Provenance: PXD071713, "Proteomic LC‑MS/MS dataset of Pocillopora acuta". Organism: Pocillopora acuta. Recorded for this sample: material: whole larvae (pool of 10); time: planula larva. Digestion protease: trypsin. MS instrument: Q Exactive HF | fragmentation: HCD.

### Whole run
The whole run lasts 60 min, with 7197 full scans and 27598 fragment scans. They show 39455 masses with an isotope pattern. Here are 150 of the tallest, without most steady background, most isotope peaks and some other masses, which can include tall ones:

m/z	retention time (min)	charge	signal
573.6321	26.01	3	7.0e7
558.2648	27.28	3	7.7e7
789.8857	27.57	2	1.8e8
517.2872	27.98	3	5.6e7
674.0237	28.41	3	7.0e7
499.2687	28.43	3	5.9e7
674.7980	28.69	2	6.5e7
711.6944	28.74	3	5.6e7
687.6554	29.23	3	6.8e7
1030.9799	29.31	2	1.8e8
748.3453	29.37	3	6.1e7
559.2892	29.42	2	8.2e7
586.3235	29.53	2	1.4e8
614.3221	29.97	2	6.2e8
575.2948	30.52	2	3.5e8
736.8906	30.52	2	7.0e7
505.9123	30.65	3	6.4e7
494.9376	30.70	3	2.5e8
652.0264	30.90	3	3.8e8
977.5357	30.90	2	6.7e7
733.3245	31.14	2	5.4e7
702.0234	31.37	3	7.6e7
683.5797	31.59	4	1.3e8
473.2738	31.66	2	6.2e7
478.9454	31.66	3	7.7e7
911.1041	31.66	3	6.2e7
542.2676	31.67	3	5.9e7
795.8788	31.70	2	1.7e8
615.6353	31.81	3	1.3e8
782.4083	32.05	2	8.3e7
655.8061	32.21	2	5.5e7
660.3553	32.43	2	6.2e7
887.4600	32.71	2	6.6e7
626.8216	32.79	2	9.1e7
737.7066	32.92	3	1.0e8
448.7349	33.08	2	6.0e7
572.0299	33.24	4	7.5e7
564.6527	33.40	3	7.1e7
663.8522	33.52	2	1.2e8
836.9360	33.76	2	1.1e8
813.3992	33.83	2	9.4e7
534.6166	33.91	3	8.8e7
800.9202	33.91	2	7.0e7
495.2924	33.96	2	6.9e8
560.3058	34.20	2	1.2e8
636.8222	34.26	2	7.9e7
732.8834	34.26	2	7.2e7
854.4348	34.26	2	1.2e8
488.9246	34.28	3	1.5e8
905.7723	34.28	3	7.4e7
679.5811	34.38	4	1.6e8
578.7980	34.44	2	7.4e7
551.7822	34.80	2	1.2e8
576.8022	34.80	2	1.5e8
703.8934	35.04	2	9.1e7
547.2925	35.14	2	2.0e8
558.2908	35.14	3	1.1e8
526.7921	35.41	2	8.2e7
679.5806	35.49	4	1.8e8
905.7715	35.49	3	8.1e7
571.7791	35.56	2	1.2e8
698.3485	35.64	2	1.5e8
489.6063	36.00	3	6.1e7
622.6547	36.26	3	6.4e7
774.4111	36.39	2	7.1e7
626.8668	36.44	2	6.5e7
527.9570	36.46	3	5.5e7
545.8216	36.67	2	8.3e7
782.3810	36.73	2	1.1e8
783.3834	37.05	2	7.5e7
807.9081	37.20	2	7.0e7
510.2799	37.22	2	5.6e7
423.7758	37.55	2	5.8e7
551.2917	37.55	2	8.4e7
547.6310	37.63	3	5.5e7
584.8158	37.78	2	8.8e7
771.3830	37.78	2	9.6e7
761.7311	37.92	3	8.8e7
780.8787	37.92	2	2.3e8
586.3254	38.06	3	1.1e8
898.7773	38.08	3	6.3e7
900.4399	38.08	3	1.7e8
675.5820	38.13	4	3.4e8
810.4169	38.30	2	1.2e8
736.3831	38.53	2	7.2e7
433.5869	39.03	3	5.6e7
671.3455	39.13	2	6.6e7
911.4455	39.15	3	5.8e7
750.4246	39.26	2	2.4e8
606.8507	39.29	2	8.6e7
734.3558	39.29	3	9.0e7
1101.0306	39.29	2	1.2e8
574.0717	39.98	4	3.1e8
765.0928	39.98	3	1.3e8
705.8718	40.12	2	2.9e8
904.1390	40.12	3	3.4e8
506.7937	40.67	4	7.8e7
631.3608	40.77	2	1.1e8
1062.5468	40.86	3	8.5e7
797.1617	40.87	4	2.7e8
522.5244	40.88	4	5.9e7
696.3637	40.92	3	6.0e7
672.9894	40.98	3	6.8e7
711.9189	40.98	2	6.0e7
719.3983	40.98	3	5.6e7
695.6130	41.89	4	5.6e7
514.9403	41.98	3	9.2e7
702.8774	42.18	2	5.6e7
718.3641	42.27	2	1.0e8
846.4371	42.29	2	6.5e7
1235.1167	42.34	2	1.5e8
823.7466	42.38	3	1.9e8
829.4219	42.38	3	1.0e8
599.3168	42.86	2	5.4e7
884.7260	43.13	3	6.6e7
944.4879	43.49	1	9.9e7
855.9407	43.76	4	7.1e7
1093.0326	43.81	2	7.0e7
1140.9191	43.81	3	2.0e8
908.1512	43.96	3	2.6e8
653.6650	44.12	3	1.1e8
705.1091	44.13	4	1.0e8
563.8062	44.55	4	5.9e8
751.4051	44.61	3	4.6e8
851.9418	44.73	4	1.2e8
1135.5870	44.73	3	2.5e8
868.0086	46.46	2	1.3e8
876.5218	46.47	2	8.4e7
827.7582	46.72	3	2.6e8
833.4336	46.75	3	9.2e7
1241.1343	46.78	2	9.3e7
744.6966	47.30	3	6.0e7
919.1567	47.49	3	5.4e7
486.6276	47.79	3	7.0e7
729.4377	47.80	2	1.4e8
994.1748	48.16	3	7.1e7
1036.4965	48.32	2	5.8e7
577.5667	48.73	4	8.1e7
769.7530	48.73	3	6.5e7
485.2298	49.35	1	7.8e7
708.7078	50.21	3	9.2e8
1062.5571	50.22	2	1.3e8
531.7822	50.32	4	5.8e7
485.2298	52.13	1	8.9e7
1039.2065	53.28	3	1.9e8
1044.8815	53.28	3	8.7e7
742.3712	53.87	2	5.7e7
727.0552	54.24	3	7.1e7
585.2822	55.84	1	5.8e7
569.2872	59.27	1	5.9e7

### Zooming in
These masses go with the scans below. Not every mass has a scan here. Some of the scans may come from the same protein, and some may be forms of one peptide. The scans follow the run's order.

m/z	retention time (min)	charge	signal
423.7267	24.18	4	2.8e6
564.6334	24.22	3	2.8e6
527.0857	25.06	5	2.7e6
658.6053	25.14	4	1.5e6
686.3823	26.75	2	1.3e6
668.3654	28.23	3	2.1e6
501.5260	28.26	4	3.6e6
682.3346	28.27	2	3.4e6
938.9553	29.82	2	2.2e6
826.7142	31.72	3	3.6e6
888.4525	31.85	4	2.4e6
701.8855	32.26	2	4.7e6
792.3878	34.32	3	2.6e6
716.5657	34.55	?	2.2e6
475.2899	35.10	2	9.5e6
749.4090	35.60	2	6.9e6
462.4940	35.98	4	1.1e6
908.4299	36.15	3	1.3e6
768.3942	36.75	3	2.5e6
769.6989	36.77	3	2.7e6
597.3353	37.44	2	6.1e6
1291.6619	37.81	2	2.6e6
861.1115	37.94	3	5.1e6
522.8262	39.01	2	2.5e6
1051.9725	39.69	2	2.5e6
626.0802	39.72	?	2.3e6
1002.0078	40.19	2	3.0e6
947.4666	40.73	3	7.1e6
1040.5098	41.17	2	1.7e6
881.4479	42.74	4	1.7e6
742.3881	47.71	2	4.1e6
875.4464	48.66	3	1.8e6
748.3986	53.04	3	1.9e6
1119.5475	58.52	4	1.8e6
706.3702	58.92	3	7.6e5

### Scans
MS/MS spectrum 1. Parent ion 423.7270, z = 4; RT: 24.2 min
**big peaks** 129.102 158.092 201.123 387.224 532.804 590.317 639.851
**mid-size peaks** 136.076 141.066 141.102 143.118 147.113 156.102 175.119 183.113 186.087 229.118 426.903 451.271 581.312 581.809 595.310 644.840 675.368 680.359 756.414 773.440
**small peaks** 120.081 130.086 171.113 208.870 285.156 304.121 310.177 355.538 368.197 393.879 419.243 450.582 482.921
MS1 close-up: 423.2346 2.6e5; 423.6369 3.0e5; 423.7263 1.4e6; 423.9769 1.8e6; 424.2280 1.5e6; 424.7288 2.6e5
ID: DINAVDYKPTRPFR [0.99]
Peak labels: 175.12 y1, 419.24 y3, 773.44 y6, 387.22 y6++, 451.27 y7++, 532.80 y8++, 355.54 y8+++, 590.32 y9++, 393.88 y9+++, 639.85 y10++, 426.90 y10+++, 675.37 y11++, 450.58 y11+++, 229.12 b2, 158.09 y1-NH3, 756.41 y6-NH3, 581.31 y9-H2O++, 201.12 a2, 143.12 internal AV-CO, 171.11 internal AV, 186.09 internal NA, 285.16 internal NAV, 120.08 imm(F), 136.08 imm(Y), 581.81 y9-H2O++ isotope

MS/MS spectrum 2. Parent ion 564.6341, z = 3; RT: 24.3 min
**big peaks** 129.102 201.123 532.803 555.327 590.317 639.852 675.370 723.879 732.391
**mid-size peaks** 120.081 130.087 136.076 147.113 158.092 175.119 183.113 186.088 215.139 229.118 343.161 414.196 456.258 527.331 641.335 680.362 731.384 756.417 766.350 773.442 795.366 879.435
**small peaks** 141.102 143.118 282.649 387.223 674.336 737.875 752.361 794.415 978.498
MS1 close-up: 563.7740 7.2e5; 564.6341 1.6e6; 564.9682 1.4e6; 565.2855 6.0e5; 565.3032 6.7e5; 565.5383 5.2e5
Same neutral mass as scan 1, in a different charge state and at about the same time. Shared peaks include scan 1's b2, y1, y6, y6++, y8++, y9++, y10++ and y11++.
ID: DINAVDYKPTRPFR [0.99]
Peak labels: 175.12 y1, 773.44 y6, 387.22 y6++, 532.80 y8++, 590.32 y9++, 639.85 y10++, 675.37 y11++, 732.39 y12++, 229.12 b2, 343.16 b3, 414.20 b4, 158.09 y1-NH3, 756.42 y6-NH3, 723.88 y12-NH3++, 201.12 a2, 186.09 internal NA, 120.08 imm(F), 136.08 imm(Y)

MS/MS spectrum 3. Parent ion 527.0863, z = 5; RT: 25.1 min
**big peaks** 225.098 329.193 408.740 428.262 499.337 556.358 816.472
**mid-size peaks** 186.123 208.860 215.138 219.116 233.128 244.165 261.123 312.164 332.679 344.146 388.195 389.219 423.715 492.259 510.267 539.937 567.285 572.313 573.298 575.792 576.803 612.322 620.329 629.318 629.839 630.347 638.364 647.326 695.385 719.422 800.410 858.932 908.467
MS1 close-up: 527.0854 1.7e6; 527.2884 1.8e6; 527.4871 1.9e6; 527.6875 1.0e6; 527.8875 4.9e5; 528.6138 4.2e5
ID: SHTLAHQAASAGKLEDVVPYKVPGR [0.99]
Peak labels: 329.19 y3, 428.26 y4, 556.36 y5, 186.12 y5+++, 719.42 y6, 816.47 y7, 408.74 y7++, 629.84 y11++, 225.10 b2, 510.27 b5, 647.33 b6, 388.20 b7++, 423.72 b8++, 539.94 b16+++, 858.93 b17++, 908.47 b18++, 312.16 y3-NH3, 492.26 b5-H2O, 629.32 b6-H2O, 215.14 internal TL, 233.13 internal PY-CO, 261.12 internal PY, 344.15 internal EDV, 389.22 internal PYK, 630.35 y11++ isotope

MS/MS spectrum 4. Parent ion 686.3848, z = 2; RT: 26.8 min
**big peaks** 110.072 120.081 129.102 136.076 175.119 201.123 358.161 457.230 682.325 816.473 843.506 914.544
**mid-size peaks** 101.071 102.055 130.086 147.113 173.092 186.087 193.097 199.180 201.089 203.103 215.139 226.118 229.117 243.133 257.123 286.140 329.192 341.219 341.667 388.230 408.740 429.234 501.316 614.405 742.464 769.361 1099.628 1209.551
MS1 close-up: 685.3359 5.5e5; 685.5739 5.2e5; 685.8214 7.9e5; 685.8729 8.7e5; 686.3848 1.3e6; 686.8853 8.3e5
Relative to scan 3, the neutral mass is about 1259.64 Da lighter. Shared peaks include scan 3's y3, y7 and y7++.
ID: LEDVVPYKVPGR [0.99]
Peak labels: 175.12 y1, 329.19 y3, 816.47 y7, 408.74 y7++, 243.13 b2, 358.16 b3, 457.23 b4, 215.14 a2, 429.23 a4, 102.06 imm(E), 136.08 imm(Y)

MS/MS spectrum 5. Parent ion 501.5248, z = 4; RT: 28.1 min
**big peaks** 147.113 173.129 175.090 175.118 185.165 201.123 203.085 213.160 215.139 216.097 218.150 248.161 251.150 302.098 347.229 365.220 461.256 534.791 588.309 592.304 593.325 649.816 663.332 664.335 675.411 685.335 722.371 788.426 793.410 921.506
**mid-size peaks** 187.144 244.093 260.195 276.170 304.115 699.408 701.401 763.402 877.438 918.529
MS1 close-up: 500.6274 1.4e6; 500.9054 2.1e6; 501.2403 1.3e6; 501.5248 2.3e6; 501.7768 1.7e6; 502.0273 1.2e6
ID: TNEIHIYTLDKNTLVTK [0.90]
Peak labels: 147.11 y1, 248.16 y2, 347.23 y3, 675.41 y6, 918.53 y8, 216.10 b2

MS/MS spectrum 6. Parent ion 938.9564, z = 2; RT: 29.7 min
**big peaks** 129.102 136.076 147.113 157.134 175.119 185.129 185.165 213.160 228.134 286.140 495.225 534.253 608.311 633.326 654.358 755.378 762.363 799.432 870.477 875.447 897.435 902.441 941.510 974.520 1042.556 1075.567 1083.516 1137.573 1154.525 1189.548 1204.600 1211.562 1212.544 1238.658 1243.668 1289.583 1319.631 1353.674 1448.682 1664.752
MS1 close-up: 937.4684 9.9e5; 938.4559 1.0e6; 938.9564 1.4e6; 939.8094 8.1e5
ID: LVSEEDETVIEVETER [0.99]
Peak labels: 175.12 y1, 534.25 y4, 633.33 y5, 762.36 y6, 875.45 y7, 974.52 y8, 1075.57 y9, 1204.60 y10, 1319.63 y11, 1448.68 y12, 1664.75 y14, 213.16 b2, 185.17 a2

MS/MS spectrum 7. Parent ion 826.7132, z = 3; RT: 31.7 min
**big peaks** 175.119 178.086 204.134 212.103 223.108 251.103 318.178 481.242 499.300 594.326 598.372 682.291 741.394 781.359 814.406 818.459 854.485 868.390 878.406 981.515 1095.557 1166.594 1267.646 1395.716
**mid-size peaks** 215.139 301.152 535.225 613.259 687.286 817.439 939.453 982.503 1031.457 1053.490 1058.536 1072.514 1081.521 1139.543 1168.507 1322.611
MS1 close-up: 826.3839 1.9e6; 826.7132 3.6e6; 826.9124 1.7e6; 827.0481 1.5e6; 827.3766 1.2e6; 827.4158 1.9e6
ID: YSPNGEHFVSGGADGM[Oxidation]IFLYNGK picked at isotope +2 [0.90]
Peak labels: 204.13 y2, 318.18 y3, 481.24 y4, 594.33 y5, 741.39 y6, 854.49 y7, 1058.54 y9, 251.10 b2, 1031.46 b9, 301.15 y3-NH3, 223.11 a2, 535.23 internal PNGEH

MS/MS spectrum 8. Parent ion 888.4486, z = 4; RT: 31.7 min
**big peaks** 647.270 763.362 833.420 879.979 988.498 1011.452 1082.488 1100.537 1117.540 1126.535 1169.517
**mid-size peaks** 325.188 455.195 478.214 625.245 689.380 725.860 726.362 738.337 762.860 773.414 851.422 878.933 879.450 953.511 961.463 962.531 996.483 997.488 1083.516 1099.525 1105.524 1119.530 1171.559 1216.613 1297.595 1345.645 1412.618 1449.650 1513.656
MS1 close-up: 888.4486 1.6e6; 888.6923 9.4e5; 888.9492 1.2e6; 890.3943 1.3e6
ID: LKPAFVKPHGSVTAANASFLTDGASAC[Carbamidomethyl]LIM[Oxidation]SEDK picked at isotope +1 [0.90]
Peak labels: 478.21 y4, 625.25 y5, 738.34 y6, 851.42 y7, 1011.45 y8, 1082.49 y9, 1169.52 y10, 1297.60 y12, 1412.62 y13, 1513.66 y14, 962.53 b19++, 833.42 y7-H2O, 1105.52 y10-CH4SO, 1449.65 y14-CH4SO, 879.98 b18-H2O++, 953.51 b19-H2O++

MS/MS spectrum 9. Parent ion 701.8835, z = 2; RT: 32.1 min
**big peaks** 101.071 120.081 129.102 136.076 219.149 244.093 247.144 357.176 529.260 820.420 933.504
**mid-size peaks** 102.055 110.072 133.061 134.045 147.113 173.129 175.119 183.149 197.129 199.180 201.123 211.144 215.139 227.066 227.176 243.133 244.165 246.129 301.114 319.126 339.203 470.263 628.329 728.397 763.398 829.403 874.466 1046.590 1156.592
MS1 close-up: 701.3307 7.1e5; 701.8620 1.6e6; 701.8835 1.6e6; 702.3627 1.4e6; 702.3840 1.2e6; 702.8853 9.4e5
ID: DQLLLGPAYSTPK [0.99]
Peak labels: 147.11 y1, 244.17 y2, 763.40 y7, 820.42 y8, 933.50 y9, 1046.59 y10, 244.09 b2, 357.18 b3, 470.26 b4, 129.10 y1-H2O, 227.07 b2-NH3, 199.18 internal LL-CO, 227.18 internal LL, 339.20 internal LGPA, 101.07 imm(Q), 136.08 imm(Y)

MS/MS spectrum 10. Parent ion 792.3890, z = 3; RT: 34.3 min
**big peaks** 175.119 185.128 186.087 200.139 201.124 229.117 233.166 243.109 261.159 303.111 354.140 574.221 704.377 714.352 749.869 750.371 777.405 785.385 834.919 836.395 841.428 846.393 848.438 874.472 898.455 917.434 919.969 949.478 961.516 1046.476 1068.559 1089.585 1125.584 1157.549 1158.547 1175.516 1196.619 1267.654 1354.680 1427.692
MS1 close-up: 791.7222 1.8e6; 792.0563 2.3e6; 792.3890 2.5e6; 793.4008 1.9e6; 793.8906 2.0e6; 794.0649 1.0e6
ID: EGGQYGLVAAC[Carbamidomethyl]AAGGLGHAMVVER picked at isotope +2 [0.99]
Peak labels: 175.12 y1, 704.38 y6, 841.43 y7, 898.46 y8, 1068.56 y10, 1125.58 y11, 1196.62 y12, 1267.65 y13, 1427.69 y14, 714.35 y14++, 749.87 y15++, 785.39 y16++, 834.92 y17++, 919.97 y19++, 354.14 b4-H2O, 574.22 b6-H2O, 186.09 internal GQ, 201.12 internal VE-CO, 229.12 internal VE, 243.11 internal GGQ, 303.11 internal AAC[Carbamidomethyl], 750.37 y15++ isotope

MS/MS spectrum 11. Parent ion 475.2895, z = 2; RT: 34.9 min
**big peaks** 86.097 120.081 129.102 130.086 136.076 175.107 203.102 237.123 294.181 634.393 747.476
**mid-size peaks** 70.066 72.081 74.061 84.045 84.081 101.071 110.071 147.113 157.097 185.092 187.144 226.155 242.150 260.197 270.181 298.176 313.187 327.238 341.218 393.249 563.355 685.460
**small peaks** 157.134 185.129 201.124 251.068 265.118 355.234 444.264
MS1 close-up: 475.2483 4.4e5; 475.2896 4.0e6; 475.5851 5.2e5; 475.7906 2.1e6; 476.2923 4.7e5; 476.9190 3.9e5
ID: TYLQALLK [0.90]
Peak labels: 147.11 y1, 260.20 y2, 685.46 y6, 265.12 b2, 129.10 y1-H2O, 130.09 y1-NH3, 74.06 a1, 237.12 a2, 313.19 internal LQA, 84.05 imm(Q-NH3), 84.08 imm(K-NH3), 86.10 imm(L/I), 101.07 imm(Q), 136.08 imm(Y)

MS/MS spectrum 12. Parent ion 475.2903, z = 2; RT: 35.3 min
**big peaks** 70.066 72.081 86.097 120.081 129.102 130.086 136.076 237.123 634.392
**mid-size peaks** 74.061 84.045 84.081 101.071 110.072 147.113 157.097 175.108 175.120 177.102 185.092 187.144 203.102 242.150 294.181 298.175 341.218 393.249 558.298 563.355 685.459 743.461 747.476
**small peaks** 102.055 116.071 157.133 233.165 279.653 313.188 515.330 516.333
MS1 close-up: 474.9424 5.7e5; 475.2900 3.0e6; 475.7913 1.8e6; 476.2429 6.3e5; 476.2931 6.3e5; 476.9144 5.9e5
ID: TYLQALLK [0.85]
Peak labels: 147.11 y1, 685.46 y6, 129.10 y1-H2O, 130.09 y1-NH3, 74.06 a1, 237.12 a2, 313.19 internal LQA, 84.05 imm(Q-NH3), 84.08 imm(K-NH3), 86.10 imm(L/I), 101.07 imm(Q), 136.08 imm(Y)

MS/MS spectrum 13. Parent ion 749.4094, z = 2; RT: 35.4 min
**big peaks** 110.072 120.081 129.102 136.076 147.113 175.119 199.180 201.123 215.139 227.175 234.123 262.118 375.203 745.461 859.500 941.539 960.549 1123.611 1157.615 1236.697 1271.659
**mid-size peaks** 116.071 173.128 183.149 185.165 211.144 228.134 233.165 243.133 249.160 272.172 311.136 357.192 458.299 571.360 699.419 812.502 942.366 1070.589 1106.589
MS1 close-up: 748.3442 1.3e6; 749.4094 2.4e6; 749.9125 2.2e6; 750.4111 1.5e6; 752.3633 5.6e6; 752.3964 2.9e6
ID: NFLYTNGTSVIIR [0.99]
Peak labels: 175.12 y1, 745.46 y7, 859.50 y8, 960.55 y9, 1123.61 y10, 1236.70 y11, 262.12 b2, 375.20 b3, 1106.59 y10-NH3, 357.19 b3-H2O, 234.12 a2, 199.18 internal II-CO, 227.18 internal II, 120.08 imm(F), 136.08 imm(Y)

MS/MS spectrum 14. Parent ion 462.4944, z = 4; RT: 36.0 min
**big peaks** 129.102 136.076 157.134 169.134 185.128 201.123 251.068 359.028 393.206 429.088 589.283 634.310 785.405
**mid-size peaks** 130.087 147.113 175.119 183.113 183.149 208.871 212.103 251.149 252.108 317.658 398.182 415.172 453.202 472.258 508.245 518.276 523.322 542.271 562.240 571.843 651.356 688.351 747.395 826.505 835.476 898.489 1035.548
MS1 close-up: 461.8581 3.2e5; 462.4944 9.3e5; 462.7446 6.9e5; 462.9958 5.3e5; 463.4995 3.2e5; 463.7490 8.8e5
ID: ALMPNWVHLPVGYHGR [0.90]
Peak labels: 175.12 y1, 589.28 y5, 688.35 y6, 785.41 y7, 393.21 y7++, 898.49 y8, 1035.55 y9, 518.28 y9++, 185.13 b2, 157.13 a2, 212.10 internal PN, 251.15 internal HL, 398.18 internal PNW, 415.17 internal GYHG, 634.31 internal PNWVH, 747.40 internal PNWVHL, 136.08 imm(Y)

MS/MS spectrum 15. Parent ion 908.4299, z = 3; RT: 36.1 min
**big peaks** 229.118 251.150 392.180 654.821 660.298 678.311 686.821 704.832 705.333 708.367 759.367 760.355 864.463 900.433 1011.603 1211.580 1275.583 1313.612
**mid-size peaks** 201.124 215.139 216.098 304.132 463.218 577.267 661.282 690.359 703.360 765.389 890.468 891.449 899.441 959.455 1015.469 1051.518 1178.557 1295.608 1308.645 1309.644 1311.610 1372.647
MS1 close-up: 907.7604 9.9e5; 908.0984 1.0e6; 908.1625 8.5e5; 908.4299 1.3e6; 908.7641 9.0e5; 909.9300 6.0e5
ID: EGGQ[Deamidated]YGLVAAC[Carbamidomethyl]AAGGLGHAMVVERYPS picked at isotope +2 [0.30] / EGGQYGLVAAC[Carbamidomethyl]AAGGLGHAMVVERYPS picked at isotope +3 [0.15]
A deamidated peptide is hard to tell from a heavier isotope of the unmodified one.
Peak labels for the first candidate: 1051.52 y9, 708.37 y13++, 1178.56 b24++, 1308.65 b26++, 216.10 a3

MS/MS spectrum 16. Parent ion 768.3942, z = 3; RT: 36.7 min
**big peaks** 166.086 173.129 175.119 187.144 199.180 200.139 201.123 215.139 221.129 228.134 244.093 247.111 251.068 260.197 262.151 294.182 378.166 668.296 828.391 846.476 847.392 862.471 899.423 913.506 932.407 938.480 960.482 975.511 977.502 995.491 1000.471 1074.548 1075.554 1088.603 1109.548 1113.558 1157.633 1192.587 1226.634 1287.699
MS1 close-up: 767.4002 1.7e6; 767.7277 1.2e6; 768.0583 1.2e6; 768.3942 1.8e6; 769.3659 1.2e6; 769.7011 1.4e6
ID: SLTFSPDSQLLITASDDNHIK picked at isotope +1 [0.90]
Peak labels: 260.20 y2, 828.39 y7, 899.42 y8, 1000.47 y9, 1113.56 y10, 1226.63 y11, 201.12 b2, 173.13 a2

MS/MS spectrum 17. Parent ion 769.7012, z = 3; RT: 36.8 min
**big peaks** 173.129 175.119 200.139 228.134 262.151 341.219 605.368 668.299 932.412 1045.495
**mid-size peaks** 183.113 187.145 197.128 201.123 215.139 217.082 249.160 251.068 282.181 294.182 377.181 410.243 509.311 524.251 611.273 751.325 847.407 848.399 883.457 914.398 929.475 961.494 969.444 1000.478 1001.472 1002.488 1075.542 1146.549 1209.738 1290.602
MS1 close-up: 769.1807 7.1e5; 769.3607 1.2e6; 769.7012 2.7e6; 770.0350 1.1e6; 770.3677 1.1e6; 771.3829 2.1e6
ID: NILSVASSEDGSTLYTGSFDSR picked at isotope +1 [0.99]
Peak labels: 175.12 y1, 262.15 y2, 377.18 y3, 524.25 y4, 611.27 y5, 668.30 y6, 932.41 y8, 1045.50 y9, 1146.55 y10, 1290.60 y12, 228.13 b2, 341.22 b3, 914.40 y8-H2O, 410.24 b4-H2O, 509.31 b5-H2O, 883.46 b9-H2O, 200.14 a2, 173.13 internal LS-CO, 183.11 internal LS-H2O, 187.15 internal TL-CO, 197.13 internal TL-H2O, 201.12 internal LS, 215.14 internal TL, 217.08 internal SE

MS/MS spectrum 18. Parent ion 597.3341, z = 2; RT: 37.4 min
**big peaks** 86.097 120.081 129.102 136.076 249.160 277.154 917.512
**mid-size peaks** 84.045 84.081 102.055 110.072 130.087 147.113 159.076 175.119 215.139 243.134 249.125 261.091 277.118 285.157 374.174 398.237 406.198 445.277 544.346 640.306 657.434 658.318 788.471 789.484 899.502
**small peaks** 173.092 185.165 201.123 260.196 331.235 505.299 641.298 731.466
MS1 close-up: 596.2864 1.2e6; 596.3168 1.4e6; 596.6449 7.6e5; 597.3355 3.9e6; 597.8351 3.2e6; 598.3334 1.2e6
ID: YIEMIVNAIK [0.99]
Peak labels: 147.11 y1, 260.20 y2, 331.24 y3, 445.28 y4, 544.35 y5, 657.43 y6, 788.47 y7, 917.51 y8, 277.15 b2, 406.20 b3, 129.10 y1-H2O, 130.09 y1-NH3, 899.50 y8-H2O, 249.16 a2, 215.14 internal IE-CO, 243.13 internal IE, 261.09 internal EM, 285.16 internal VNA, 374.17 internal IEM, 84.05 imm(E-H2O), 84.08 imm(K-NH3), 86.10 imm(L/I), 102.06 imm(E), 136.08 imm(Y)

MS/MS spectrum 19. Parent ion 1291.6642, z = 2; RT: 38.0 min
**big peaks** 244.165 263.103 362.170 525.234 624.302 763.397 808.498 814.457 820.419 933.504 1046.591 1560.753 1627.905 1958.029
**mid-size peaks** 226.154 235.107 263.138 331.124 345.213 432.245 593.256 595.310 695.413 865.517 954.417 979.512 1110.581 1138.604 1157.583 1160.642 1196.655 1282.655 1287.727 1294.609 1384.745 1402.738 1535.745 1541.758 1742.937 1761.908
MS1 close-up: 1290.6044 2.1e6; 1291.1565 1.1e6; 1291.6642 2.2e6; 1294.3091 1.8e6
ID: DFVYVSQDPKDQLLLGPAYSTPK picked at isotope +1 [0.99]
Peak labels: 244.17 y2, 345.21 y3, 432.25 y4, 595.31 y5, 763.40 y7, 820.42 y8, 933.50 y9, 1046.59 y10, 1287.73 y12, 1627.91 y15, 814.46 y15++, 1742.94 y16, 1958.03 y18, 979.51 y18++, 1110.58 y20++, 263.10 b2, 362.17 b3, 525.23 b4, 624.30 b5, 954.42 b8, 1294.61 b11, 1535.75 b13, 1761.91 b15, 226.15 y2-H2O, 1384.75 y13-H2O, 235.11 a2, 1282.66 precursor-NH3++, 263.14 internal VY, 331.12 internal SQD, 695.41 internal PKDQLL

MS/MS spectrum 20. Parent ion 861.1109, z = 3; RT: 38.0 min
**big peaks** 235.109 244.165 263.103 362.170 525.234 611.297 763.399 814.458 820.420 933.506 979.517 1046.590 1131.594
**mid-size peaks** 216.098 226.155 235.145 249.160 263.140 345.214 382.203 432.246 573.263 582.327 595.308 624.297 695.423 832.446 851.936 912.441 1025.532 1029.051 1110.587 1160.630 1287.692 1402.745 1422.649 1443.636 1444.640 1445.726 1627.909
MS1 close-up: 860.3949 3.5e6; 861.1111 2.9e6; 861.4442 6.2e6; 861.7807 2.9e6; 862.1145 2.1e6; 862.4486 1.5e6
Relative to scan 9, the neutral mass is about 1178.56 Da heavier. Recurring here: that scan's y2, y7, y8, y9 and y10. Shifted by that mass: that scan's b2 to 1422.65 (b12 here).
ID: DFVYVSQDPKDQLLLGPAYSTPK [0.99]
Peak labels: 244.17 y2, 345.21 y3, 432.25 y4, 595.31 y5, 763.40 y7, 382.20 y7++, 820.42 y8, 933.51 y9, 1046.59 y10, 1627.91 y15, 814.46 y15++, 979.52 y18++, 1029.05 y19++, 1110.59 y20++, 263.10 b2, 362.17 b3, 525.23 b4, 624.30 b5, 1422.65 b12, 226.16 y2-H2O, 235.11 a2, 216.10 internal SQ, 235.15 internal VY-CO, 263.14 internal VY, 582.33 internal PKDQL

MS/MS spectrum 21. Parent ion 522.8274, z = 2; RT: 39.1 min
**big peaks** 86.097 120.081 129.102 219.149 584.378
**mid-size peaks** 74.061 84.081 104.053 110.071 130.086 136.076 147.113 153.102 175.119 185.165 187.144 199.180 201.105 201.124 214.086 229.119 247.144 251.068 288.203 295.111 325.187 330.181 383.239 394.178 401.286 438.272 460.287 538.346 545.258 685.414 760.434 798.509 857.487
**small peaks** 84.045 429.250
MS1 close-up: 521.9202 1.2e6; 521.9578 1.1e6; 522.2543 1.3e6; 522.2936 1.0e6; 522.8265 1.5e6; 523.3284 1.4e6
ID: FVTIPNLIK [0.90]
Peak labels: 147.11 y1, 584.38 y5, 798.51 y7, 247.14 b2, 129.10 y1-H2O, 130.09 y1-NH3, 330.18 b3-H2O, 219.15 a2, 201.12 internal VT, 325.19 internal IPN, 438.27 internal IPNL, 74.06 imm(T), 84.08 imm(K-NH3), 86.10 imm(L/I), 120.08 imm(F)
Probably co-isolated: FM[Oxidation]VLSLPTIYHVK, 3+, precursor 521.96. Ions: 295.11 b2, 383.24 y3, 394.18 b3, 760.43 y6, 857.49 y7

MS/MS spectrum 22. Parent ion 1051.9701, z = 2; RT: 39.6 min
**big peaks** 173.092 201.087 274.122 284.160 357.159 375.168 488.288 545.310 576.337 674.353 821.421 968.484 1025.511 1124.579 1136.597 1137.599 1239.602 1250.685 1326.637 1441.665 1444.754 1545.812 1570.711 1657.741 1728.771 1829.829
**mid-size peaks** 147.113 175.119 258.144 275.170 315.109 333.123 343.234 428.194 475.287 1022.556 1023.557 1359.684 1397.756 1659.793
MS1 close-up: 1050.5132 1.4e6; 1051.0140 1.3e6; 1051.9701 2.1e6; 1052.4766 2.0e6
ID: IC[Carbamidomethyl]TASEDSDVGFFEGPPFK [0.99]
Peak labels: 147.11 y1, 488.29 y4, 545.31 y5, 674.35 y6, 821.42 y7, 968.48 y8, 1025.51 y9, 1124.58 y10, 1239.60 y11, 1326.64 y12, 1441.67 y13, 1570.71 y14, 1657.74 y15, 1728.77 y16, 1829.83 y17, 274.12 b2, 375.17 b3, 357.16 b3-H2O, 428.19 b4-H2O, 173.09 internal TA, 333.12 internal C[Carbamidomethyl]TA

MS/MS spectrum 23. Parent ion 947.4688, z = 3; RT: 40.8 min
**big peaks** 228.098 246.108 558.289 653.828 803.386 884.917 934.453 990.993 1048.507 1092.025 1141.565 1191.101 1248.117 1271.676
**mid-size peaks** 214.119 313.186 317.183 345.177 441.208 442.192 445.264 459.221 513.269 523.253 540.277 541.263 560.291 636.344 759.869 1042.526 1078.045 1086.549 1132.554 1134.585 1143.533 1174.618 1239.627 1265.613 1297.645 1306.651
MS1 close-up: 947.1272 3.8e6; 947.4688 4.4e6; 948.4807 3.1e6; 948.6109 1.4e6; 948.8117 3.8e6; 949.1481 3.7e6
ID: SSAVNVVSDLVYSPDGAYLAVGDDNRR picked at isotope +1 [0.99]
Peak labels: 445.26 y3, 560.29 y4, 1306.65 y12, 653.83 y12++, 759.87 y14++, 803.39 y15++, 884.92 y16++, 934.45 y17++, 990.99 y18++, 1048.51 y19++, 1092.03 y20++, 1141.57 y21++, 1191.10 y22++, 1248.12 y23++, 1297.65 y24++, 246.11 b3, 345.18 b4, 459.22 b5, 558.29 b6, 1132.55 y21-H2O++, 228.10 b3-H2O, 441.21 b5-H2O, 442.19 b5-NH3, 540.28 b6-H2O, 541.26 b6-NH3, 317.18 a4, 214.12 internal VN, 313.19 internal VNV

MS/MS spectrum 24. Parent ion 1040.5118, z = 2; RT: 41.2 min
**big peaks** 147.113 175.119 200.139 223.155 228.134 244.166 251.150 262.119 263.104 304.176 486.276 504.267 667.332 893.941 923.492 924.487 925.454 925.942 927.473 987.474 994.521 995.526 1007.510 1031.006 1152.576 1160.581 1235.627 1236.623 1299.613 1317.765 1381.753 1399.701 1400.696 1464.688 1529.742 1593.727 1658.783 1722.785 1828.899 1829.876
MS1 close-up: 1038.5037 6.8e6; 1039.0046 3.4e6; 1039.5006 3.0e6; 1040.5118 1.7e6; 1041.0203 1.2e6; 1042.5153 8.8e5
ID: HLAC[Carbamidomethyl]GGLDTNLFIYDLEK picked at isotope +1 [0.85]
Peak labels: 147.11 y1, 504.27 y4, 667.33 y5, 927.47 y7, 1828.90 y16, 251.15 b2, 1299.61 b12, 304.18 b3-H2O, 893.94 b16-NH3++, 223.16 a2, 1031.01 precursor-H2O++, 228.13 internal GGL

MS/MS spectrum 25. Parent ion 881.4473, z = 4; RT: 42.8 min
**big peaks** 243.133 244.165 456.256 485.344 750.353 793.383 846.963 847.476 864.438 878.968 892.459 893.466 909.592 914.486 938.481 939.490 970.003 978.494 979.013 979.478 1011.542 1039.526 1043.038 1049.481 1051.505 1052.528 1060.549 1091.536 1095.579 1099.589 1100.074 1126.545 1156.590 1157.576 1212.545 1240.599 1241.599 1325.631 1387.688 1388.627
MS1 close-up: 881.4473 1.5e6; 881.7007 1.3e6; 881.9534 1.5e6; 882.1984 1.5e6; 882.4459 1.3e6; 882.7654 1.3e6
ID: LLYEC[Carbamidomethyl]APMAYIIEQAGGM[Oxidation]ASDGKQPVLDIKPK [0.90]
Peak labels: 244.17 y2, 485.34 y4, 878.97 y17++, 914.49 y18++, 1043.04 y20++, 1099.59 y21++, 750.35 b6, 1049.48 b9, 1212.55 b10, 1325.63 b11, 846.96 y17-CH4SO++, 970.00 y19-NH3++, 243.13 internal IE

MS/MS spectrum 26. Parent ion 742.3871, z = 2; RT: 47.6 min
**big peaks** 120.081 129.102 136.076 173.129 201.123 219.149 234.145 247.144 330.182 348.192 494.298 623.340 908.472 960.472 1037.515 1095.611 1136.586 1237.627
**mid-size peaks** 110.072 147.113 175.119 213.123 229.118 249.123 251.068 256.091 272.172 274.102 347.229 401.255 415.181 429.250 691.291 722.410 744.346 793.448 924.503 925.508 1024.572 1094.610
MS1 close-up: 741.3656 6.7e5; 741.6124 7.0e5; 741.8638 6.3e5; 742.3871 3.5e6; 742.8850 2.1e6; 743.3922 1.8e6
ID: VFTVEDAVEFISK [0.99]
Peak labels: 147.11 y1, 234.15 y2, 347.23 y3, 494.30 y4, 623.34 y5, 722.41 y6, 793.45 y7, 908.47 y8, 1037.52 y9, 1136.59 y10, 1237.63 y11, 247.14 b2, 348.19 b3, 129.10 y1-H2O, 330.18 b3-H2O, 429.25 b4-H2O, 219.15 a2, 173.13 internal TV-CO, 201.12 internal TV, 229.12 internal VE, 249.12 internal FT, 415.18 internal VEDA, 120.08 imm(F)

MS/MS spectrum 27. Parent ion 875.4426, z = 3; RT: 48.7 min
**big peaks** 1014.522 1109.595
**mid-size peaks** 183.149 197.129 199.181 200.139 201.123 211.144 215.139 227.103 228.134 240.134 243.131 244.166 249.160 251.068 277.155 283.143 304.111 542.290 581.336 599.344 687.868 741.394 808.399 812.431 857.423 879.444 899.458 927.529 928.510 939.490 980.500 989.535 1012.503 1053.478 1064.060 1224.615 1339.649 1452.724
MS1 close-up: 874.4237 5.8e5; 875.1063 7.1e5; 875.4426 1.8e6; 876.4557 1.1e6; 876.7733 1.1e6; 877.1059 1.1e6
ID: AVYFNADIYLLDDPLSAVDSHVGK picked at isotope +2 [0.85] / AVYFN[Deamidated]ADIYLLDDPLSAVDSHVGK picked at isotope +1 [0.05]
A deamidated peptide is hard to tell from a heavier isotope of the unmodified one.
Peak labels for the first candidate: 741.39 y7, 812.43 y8, 899.46 y9, 1109.60 y11, 1224.62 y12, 1339.65 y13, 1452.72 y14, 1014.52 y19++

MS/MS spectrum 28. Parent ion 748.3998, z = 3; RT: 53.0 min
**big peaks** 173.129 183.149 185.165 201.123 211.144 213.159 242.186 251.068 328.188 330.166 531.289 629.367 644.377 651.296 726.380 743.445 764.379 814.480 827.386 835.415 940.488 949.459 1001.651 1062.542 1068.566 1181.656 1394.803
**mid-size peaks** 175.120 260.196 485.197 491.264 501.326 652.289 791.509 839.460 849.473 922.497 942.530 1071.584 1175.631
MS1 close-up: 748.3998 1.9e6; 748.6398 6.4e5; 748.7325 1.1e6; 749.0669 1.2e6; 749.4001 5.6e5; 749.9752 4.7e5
ID: KIPGASGDLTQLLNAIC[Carbamidomethyl]C[Carbamidomethyl]AIK [0.99]
Peak labels: 260.20 y2, 491.26 y4, 651.30 y5, 764.38 y6, 835.42 y7, 949.46 y8, 1062.54 y9, 1175.63 y10, 242.19 b2, 726.38 b8, 839.46 b9, 1068.57 b11, 1181.66 b12, 922.50 b10-H2O, 330.17 internal DLT, 485.20 internal PGASGD

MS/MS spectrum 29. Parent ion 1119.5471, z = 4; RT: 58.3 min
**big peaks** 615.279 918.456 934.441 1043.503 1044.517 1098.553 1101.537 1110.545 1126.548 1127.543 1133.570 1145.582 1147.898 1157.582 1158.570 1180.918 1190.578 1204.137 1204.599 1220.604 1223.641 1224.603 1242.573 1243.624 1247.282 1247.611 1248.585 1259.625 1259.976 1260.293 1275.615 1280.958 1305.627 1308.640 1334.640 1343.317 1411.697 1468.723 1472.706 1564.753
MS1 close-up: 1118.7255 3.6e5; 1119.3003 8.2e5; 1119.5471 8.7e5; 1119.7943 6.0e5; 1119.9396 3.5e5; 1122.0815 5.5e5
ID: unknown

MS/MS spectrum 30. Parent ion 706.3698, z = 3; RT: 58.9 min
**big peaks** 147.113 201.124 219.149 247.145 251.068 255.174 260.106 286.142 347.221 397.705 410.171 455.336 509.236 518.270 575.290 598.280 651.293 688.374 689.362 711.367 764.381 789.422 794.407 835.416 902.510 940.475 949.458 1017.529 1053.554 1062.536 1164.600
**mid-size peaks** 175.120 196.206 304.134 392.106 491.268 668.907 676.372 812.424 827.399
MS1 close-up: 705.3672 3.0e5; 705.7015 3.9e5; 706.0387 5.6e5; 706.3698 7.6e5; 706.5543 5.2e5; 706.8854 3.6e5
ID: IPGASGDLTQLLNAIC[Carbamidomethyl]C[Carbamidomethyl]AIK picked at isotope +2 [0.99]
Peak labels: 147.11 y1, 491.27 y4, 651.29 y5, 764.38 y6, 835.42 y7, 949.46 y8, 1062.54 y9, 598.28 b7, 711.37 b8, 812.42 b9, 940.48 b10, 1053.55 b11, 794.41 b9-H2O, 286.14 internal GDL, 392.11 internal C[Carbamidomethyl]C[Carbamidomethyl]A

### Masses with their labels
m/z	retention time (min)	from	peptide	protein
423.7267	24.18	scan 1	DINAVDYKPTRPFR	Actin-interacting protein 1 (A0AAU9XQI3)
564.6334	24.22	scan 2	DINAVDYKPTRPFR	Actin-interacting protein 1 (A0AAU9XQI3)
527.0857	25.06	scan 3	SHTLAHQAASAGKLEDVVPYKVPGR	Trifunctional enzyme subunit beta, mitochondrial (A0AAU9WAQ3)
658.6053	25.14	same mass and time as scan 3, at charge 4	SHTLAHQAASAGKLEDVVPYKVPGR	Trifunctional enzyme subunit beta, mitochondrial (A0AAU9WAQ3)
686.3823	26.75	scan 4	LEDVVPYKVPGR	Trifunctional enzyme subunit beta, mitochondrial (A0AAU9WAQ3)
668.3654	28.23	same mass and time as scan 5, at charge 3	TNEIHIYTLDKNTLVTK	Actin-interacting protein 1 (A0AAU9XQI3)
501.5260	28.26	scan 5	TNEIHIYTLDKNTLVTK	Actin-interacting protein 1 (A0AAU9XQI3)
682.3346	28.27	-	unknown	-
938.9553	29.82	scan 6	LVSEEDETVIEVETER	Fructose-1,6-bisphosphatase isozyme 2 (A0AAU9XCL9)
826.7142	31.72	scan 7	YSPNGEHFVSGGADGM[Oxidation]IFLYNGK picked at isotope +2	Actin-interacting protein 1 (A0AAU9XQI3)
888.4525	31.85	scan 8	LKPAFVKPHGSVTAANASFLTDGASAC[Carbamidomethyl]LIM[Oxidation]SEDK picked at isotope +1	Trifunctional enzyme subunit beta, mitochondrial (A0AAU9WAQ3)
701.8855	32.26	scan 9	DQLLLGPAYSTPK	Trifunctional enzyme subunit beta, mitochondrial (A0AAU9WAQ3)
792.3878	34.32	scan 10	EGGQYGLVAAC[Carbamidomethyl]AAGGLGHAMVVER picked at isotope +2	Trifunctional enzyme subunit beta, mitochondrial (A0AAU9WAQ3)
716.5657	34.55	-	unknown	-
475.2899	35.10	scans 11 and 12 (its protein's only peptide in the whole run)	TYLQALLK	Acyl-coenzyme A oxidase (A0A3M6T5F5) (rests on one peptide)
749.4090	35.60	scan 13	NFLYTNGTSVIIR	Actin-interacting protein 1 (A0AAU9XQI3)
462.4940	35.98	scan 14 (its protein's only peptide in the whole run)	ALMPNWVHLPVGYHGR	Fumarylacetoacetase (A0A3M6TUD9) (rests on one peptide)
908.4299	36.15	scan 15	EGGQ[Deamidated]YGLVAAC[Carbamidomethyl]AAGGLGHAMVVERYPS picked at isotope +2 (only a guess)	Trifunctional enzyme subunit beta, mitochondrial (A0AAU9WAQ3), if the peptide is right
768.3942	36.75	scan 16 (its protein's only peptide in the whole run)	SLTFSPDSQLLITASDDNHIK picked at isotope +1	Uncharacterized protein (A0A3M6U6P4) (rests on one peptide)
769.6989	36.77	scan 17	NILSVASSEDGSTLYTGSFDSR picked at isotope +1	Actin-interacting protein 1 (A0AAU9XQI3)
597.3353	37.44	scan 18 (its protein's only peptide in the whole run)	YIEMIVNAIK	H15 domain-containing protein (A0AAU9WA82) (rests on one peptide)
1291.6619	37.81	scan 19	DFVYVSQDPKDQLLLGPAYSTPK picked at isotope +1	Trifunctional enzyme subunit beta, mitochondrial (A0AAU9WAQ3)
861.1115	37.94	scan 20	DFVYVSQDPKDQLLLGPAYSTPK	Trifunctional enzyme subunit beta, mitochondrial (A0AAU9WAQ3)
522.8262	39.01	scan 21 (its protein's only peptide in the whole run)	FVTIPNLIK	Amidase domain-containing protein (A0AAU9WP85) (rests on one peptide)
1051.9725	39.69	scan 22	IC[Carbamidomethyl]TASEDSDVGFFEGPPFK	Actin-interacting protein 1 (A0AAU9XQI3)
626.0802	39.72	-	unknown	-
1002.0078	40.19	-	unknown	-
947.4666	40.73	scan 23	SSAVNVVSDLVYSPDGAYLAVGDDNRR picked at isotope +1	Actin-interacting protein 1 (A0AAU9XQI3)
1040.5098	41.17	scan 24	HLAC[Carbamidomethyl]GGLDTNLFIYDLEK picked at isotope +1	Actin-interacting protein 1 (A0AAU9XQI3)
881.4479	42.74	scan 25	LLYEC[Carbamidomethyl]APMAYIIEQAGGM[Oxidation]ASDGKQPVLDIKPK	Fructose-1,6-bisphosphatase isozyme 2 (A0AAU9XCL9)
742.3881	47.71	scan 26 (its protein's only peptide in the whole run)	VFTVEDAVEFISK	Acyl carrier protein (A0A3M6TBK5) (rests on one peptide)
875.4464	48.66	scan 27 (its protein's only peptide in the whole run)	AVYFNADIYLLDDPLSAVDSHVGK picked at isotope +2	ABC-type glutathione-S-conjugate transporter (A0A3M6TVT7) (rests on one peptide)
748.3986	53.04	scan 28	KIPGASGDLTQLLNAIC[Carbamidomethyl]C[Carbamidomethyl]AIK	Fructose-1,6-bisphosphatase isozyme 2 (A0AAU9XCL9)
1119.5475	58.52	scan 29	unknown	-
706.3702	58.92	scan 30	IPGASGDLTQLLNAIC[Carbamidomethyl]C[Carbamidomethyl]AIK picked at isotope +2	Fructose-1,6-bisphosphatase isozyme 2 (A0AAU9XCL9)

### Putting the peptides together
- Scans 1, 2, 5, 7, 13, 17, 22, 23 and 24: 8 peptides of Actin-interacting protein 1 (PMEA_00027169, A0AAU9XQI3, Pocillopora meandrina). These scans cover residues 31-43, 148-180, 197-219, 322-343, 461-477, 483-509 and 542-559 of its 602 residues.
- Scans 3, 4, 8, 9, 10, 19 and 20: 6 peptides of Trifunctional enzyme subunit beta, mitochondrial (PMEA_00003639, A0AAU9WAQ3, Pocillopora meandrina). These scans cover residues 277-301, 322-355, 369-391 and 478-501 of its 504 residues. Scan 15 may belong here too.
- Scans 6, 25, 28 and 30: 4 peptides of Fructose-1,6-bisphosphatase isozyme 2 (PMEA_00020554, A0AAU9XCL9, Pocillopora meandrina). These scans cover residues 21-41, 93-108 and 277-308 of its 333 residues.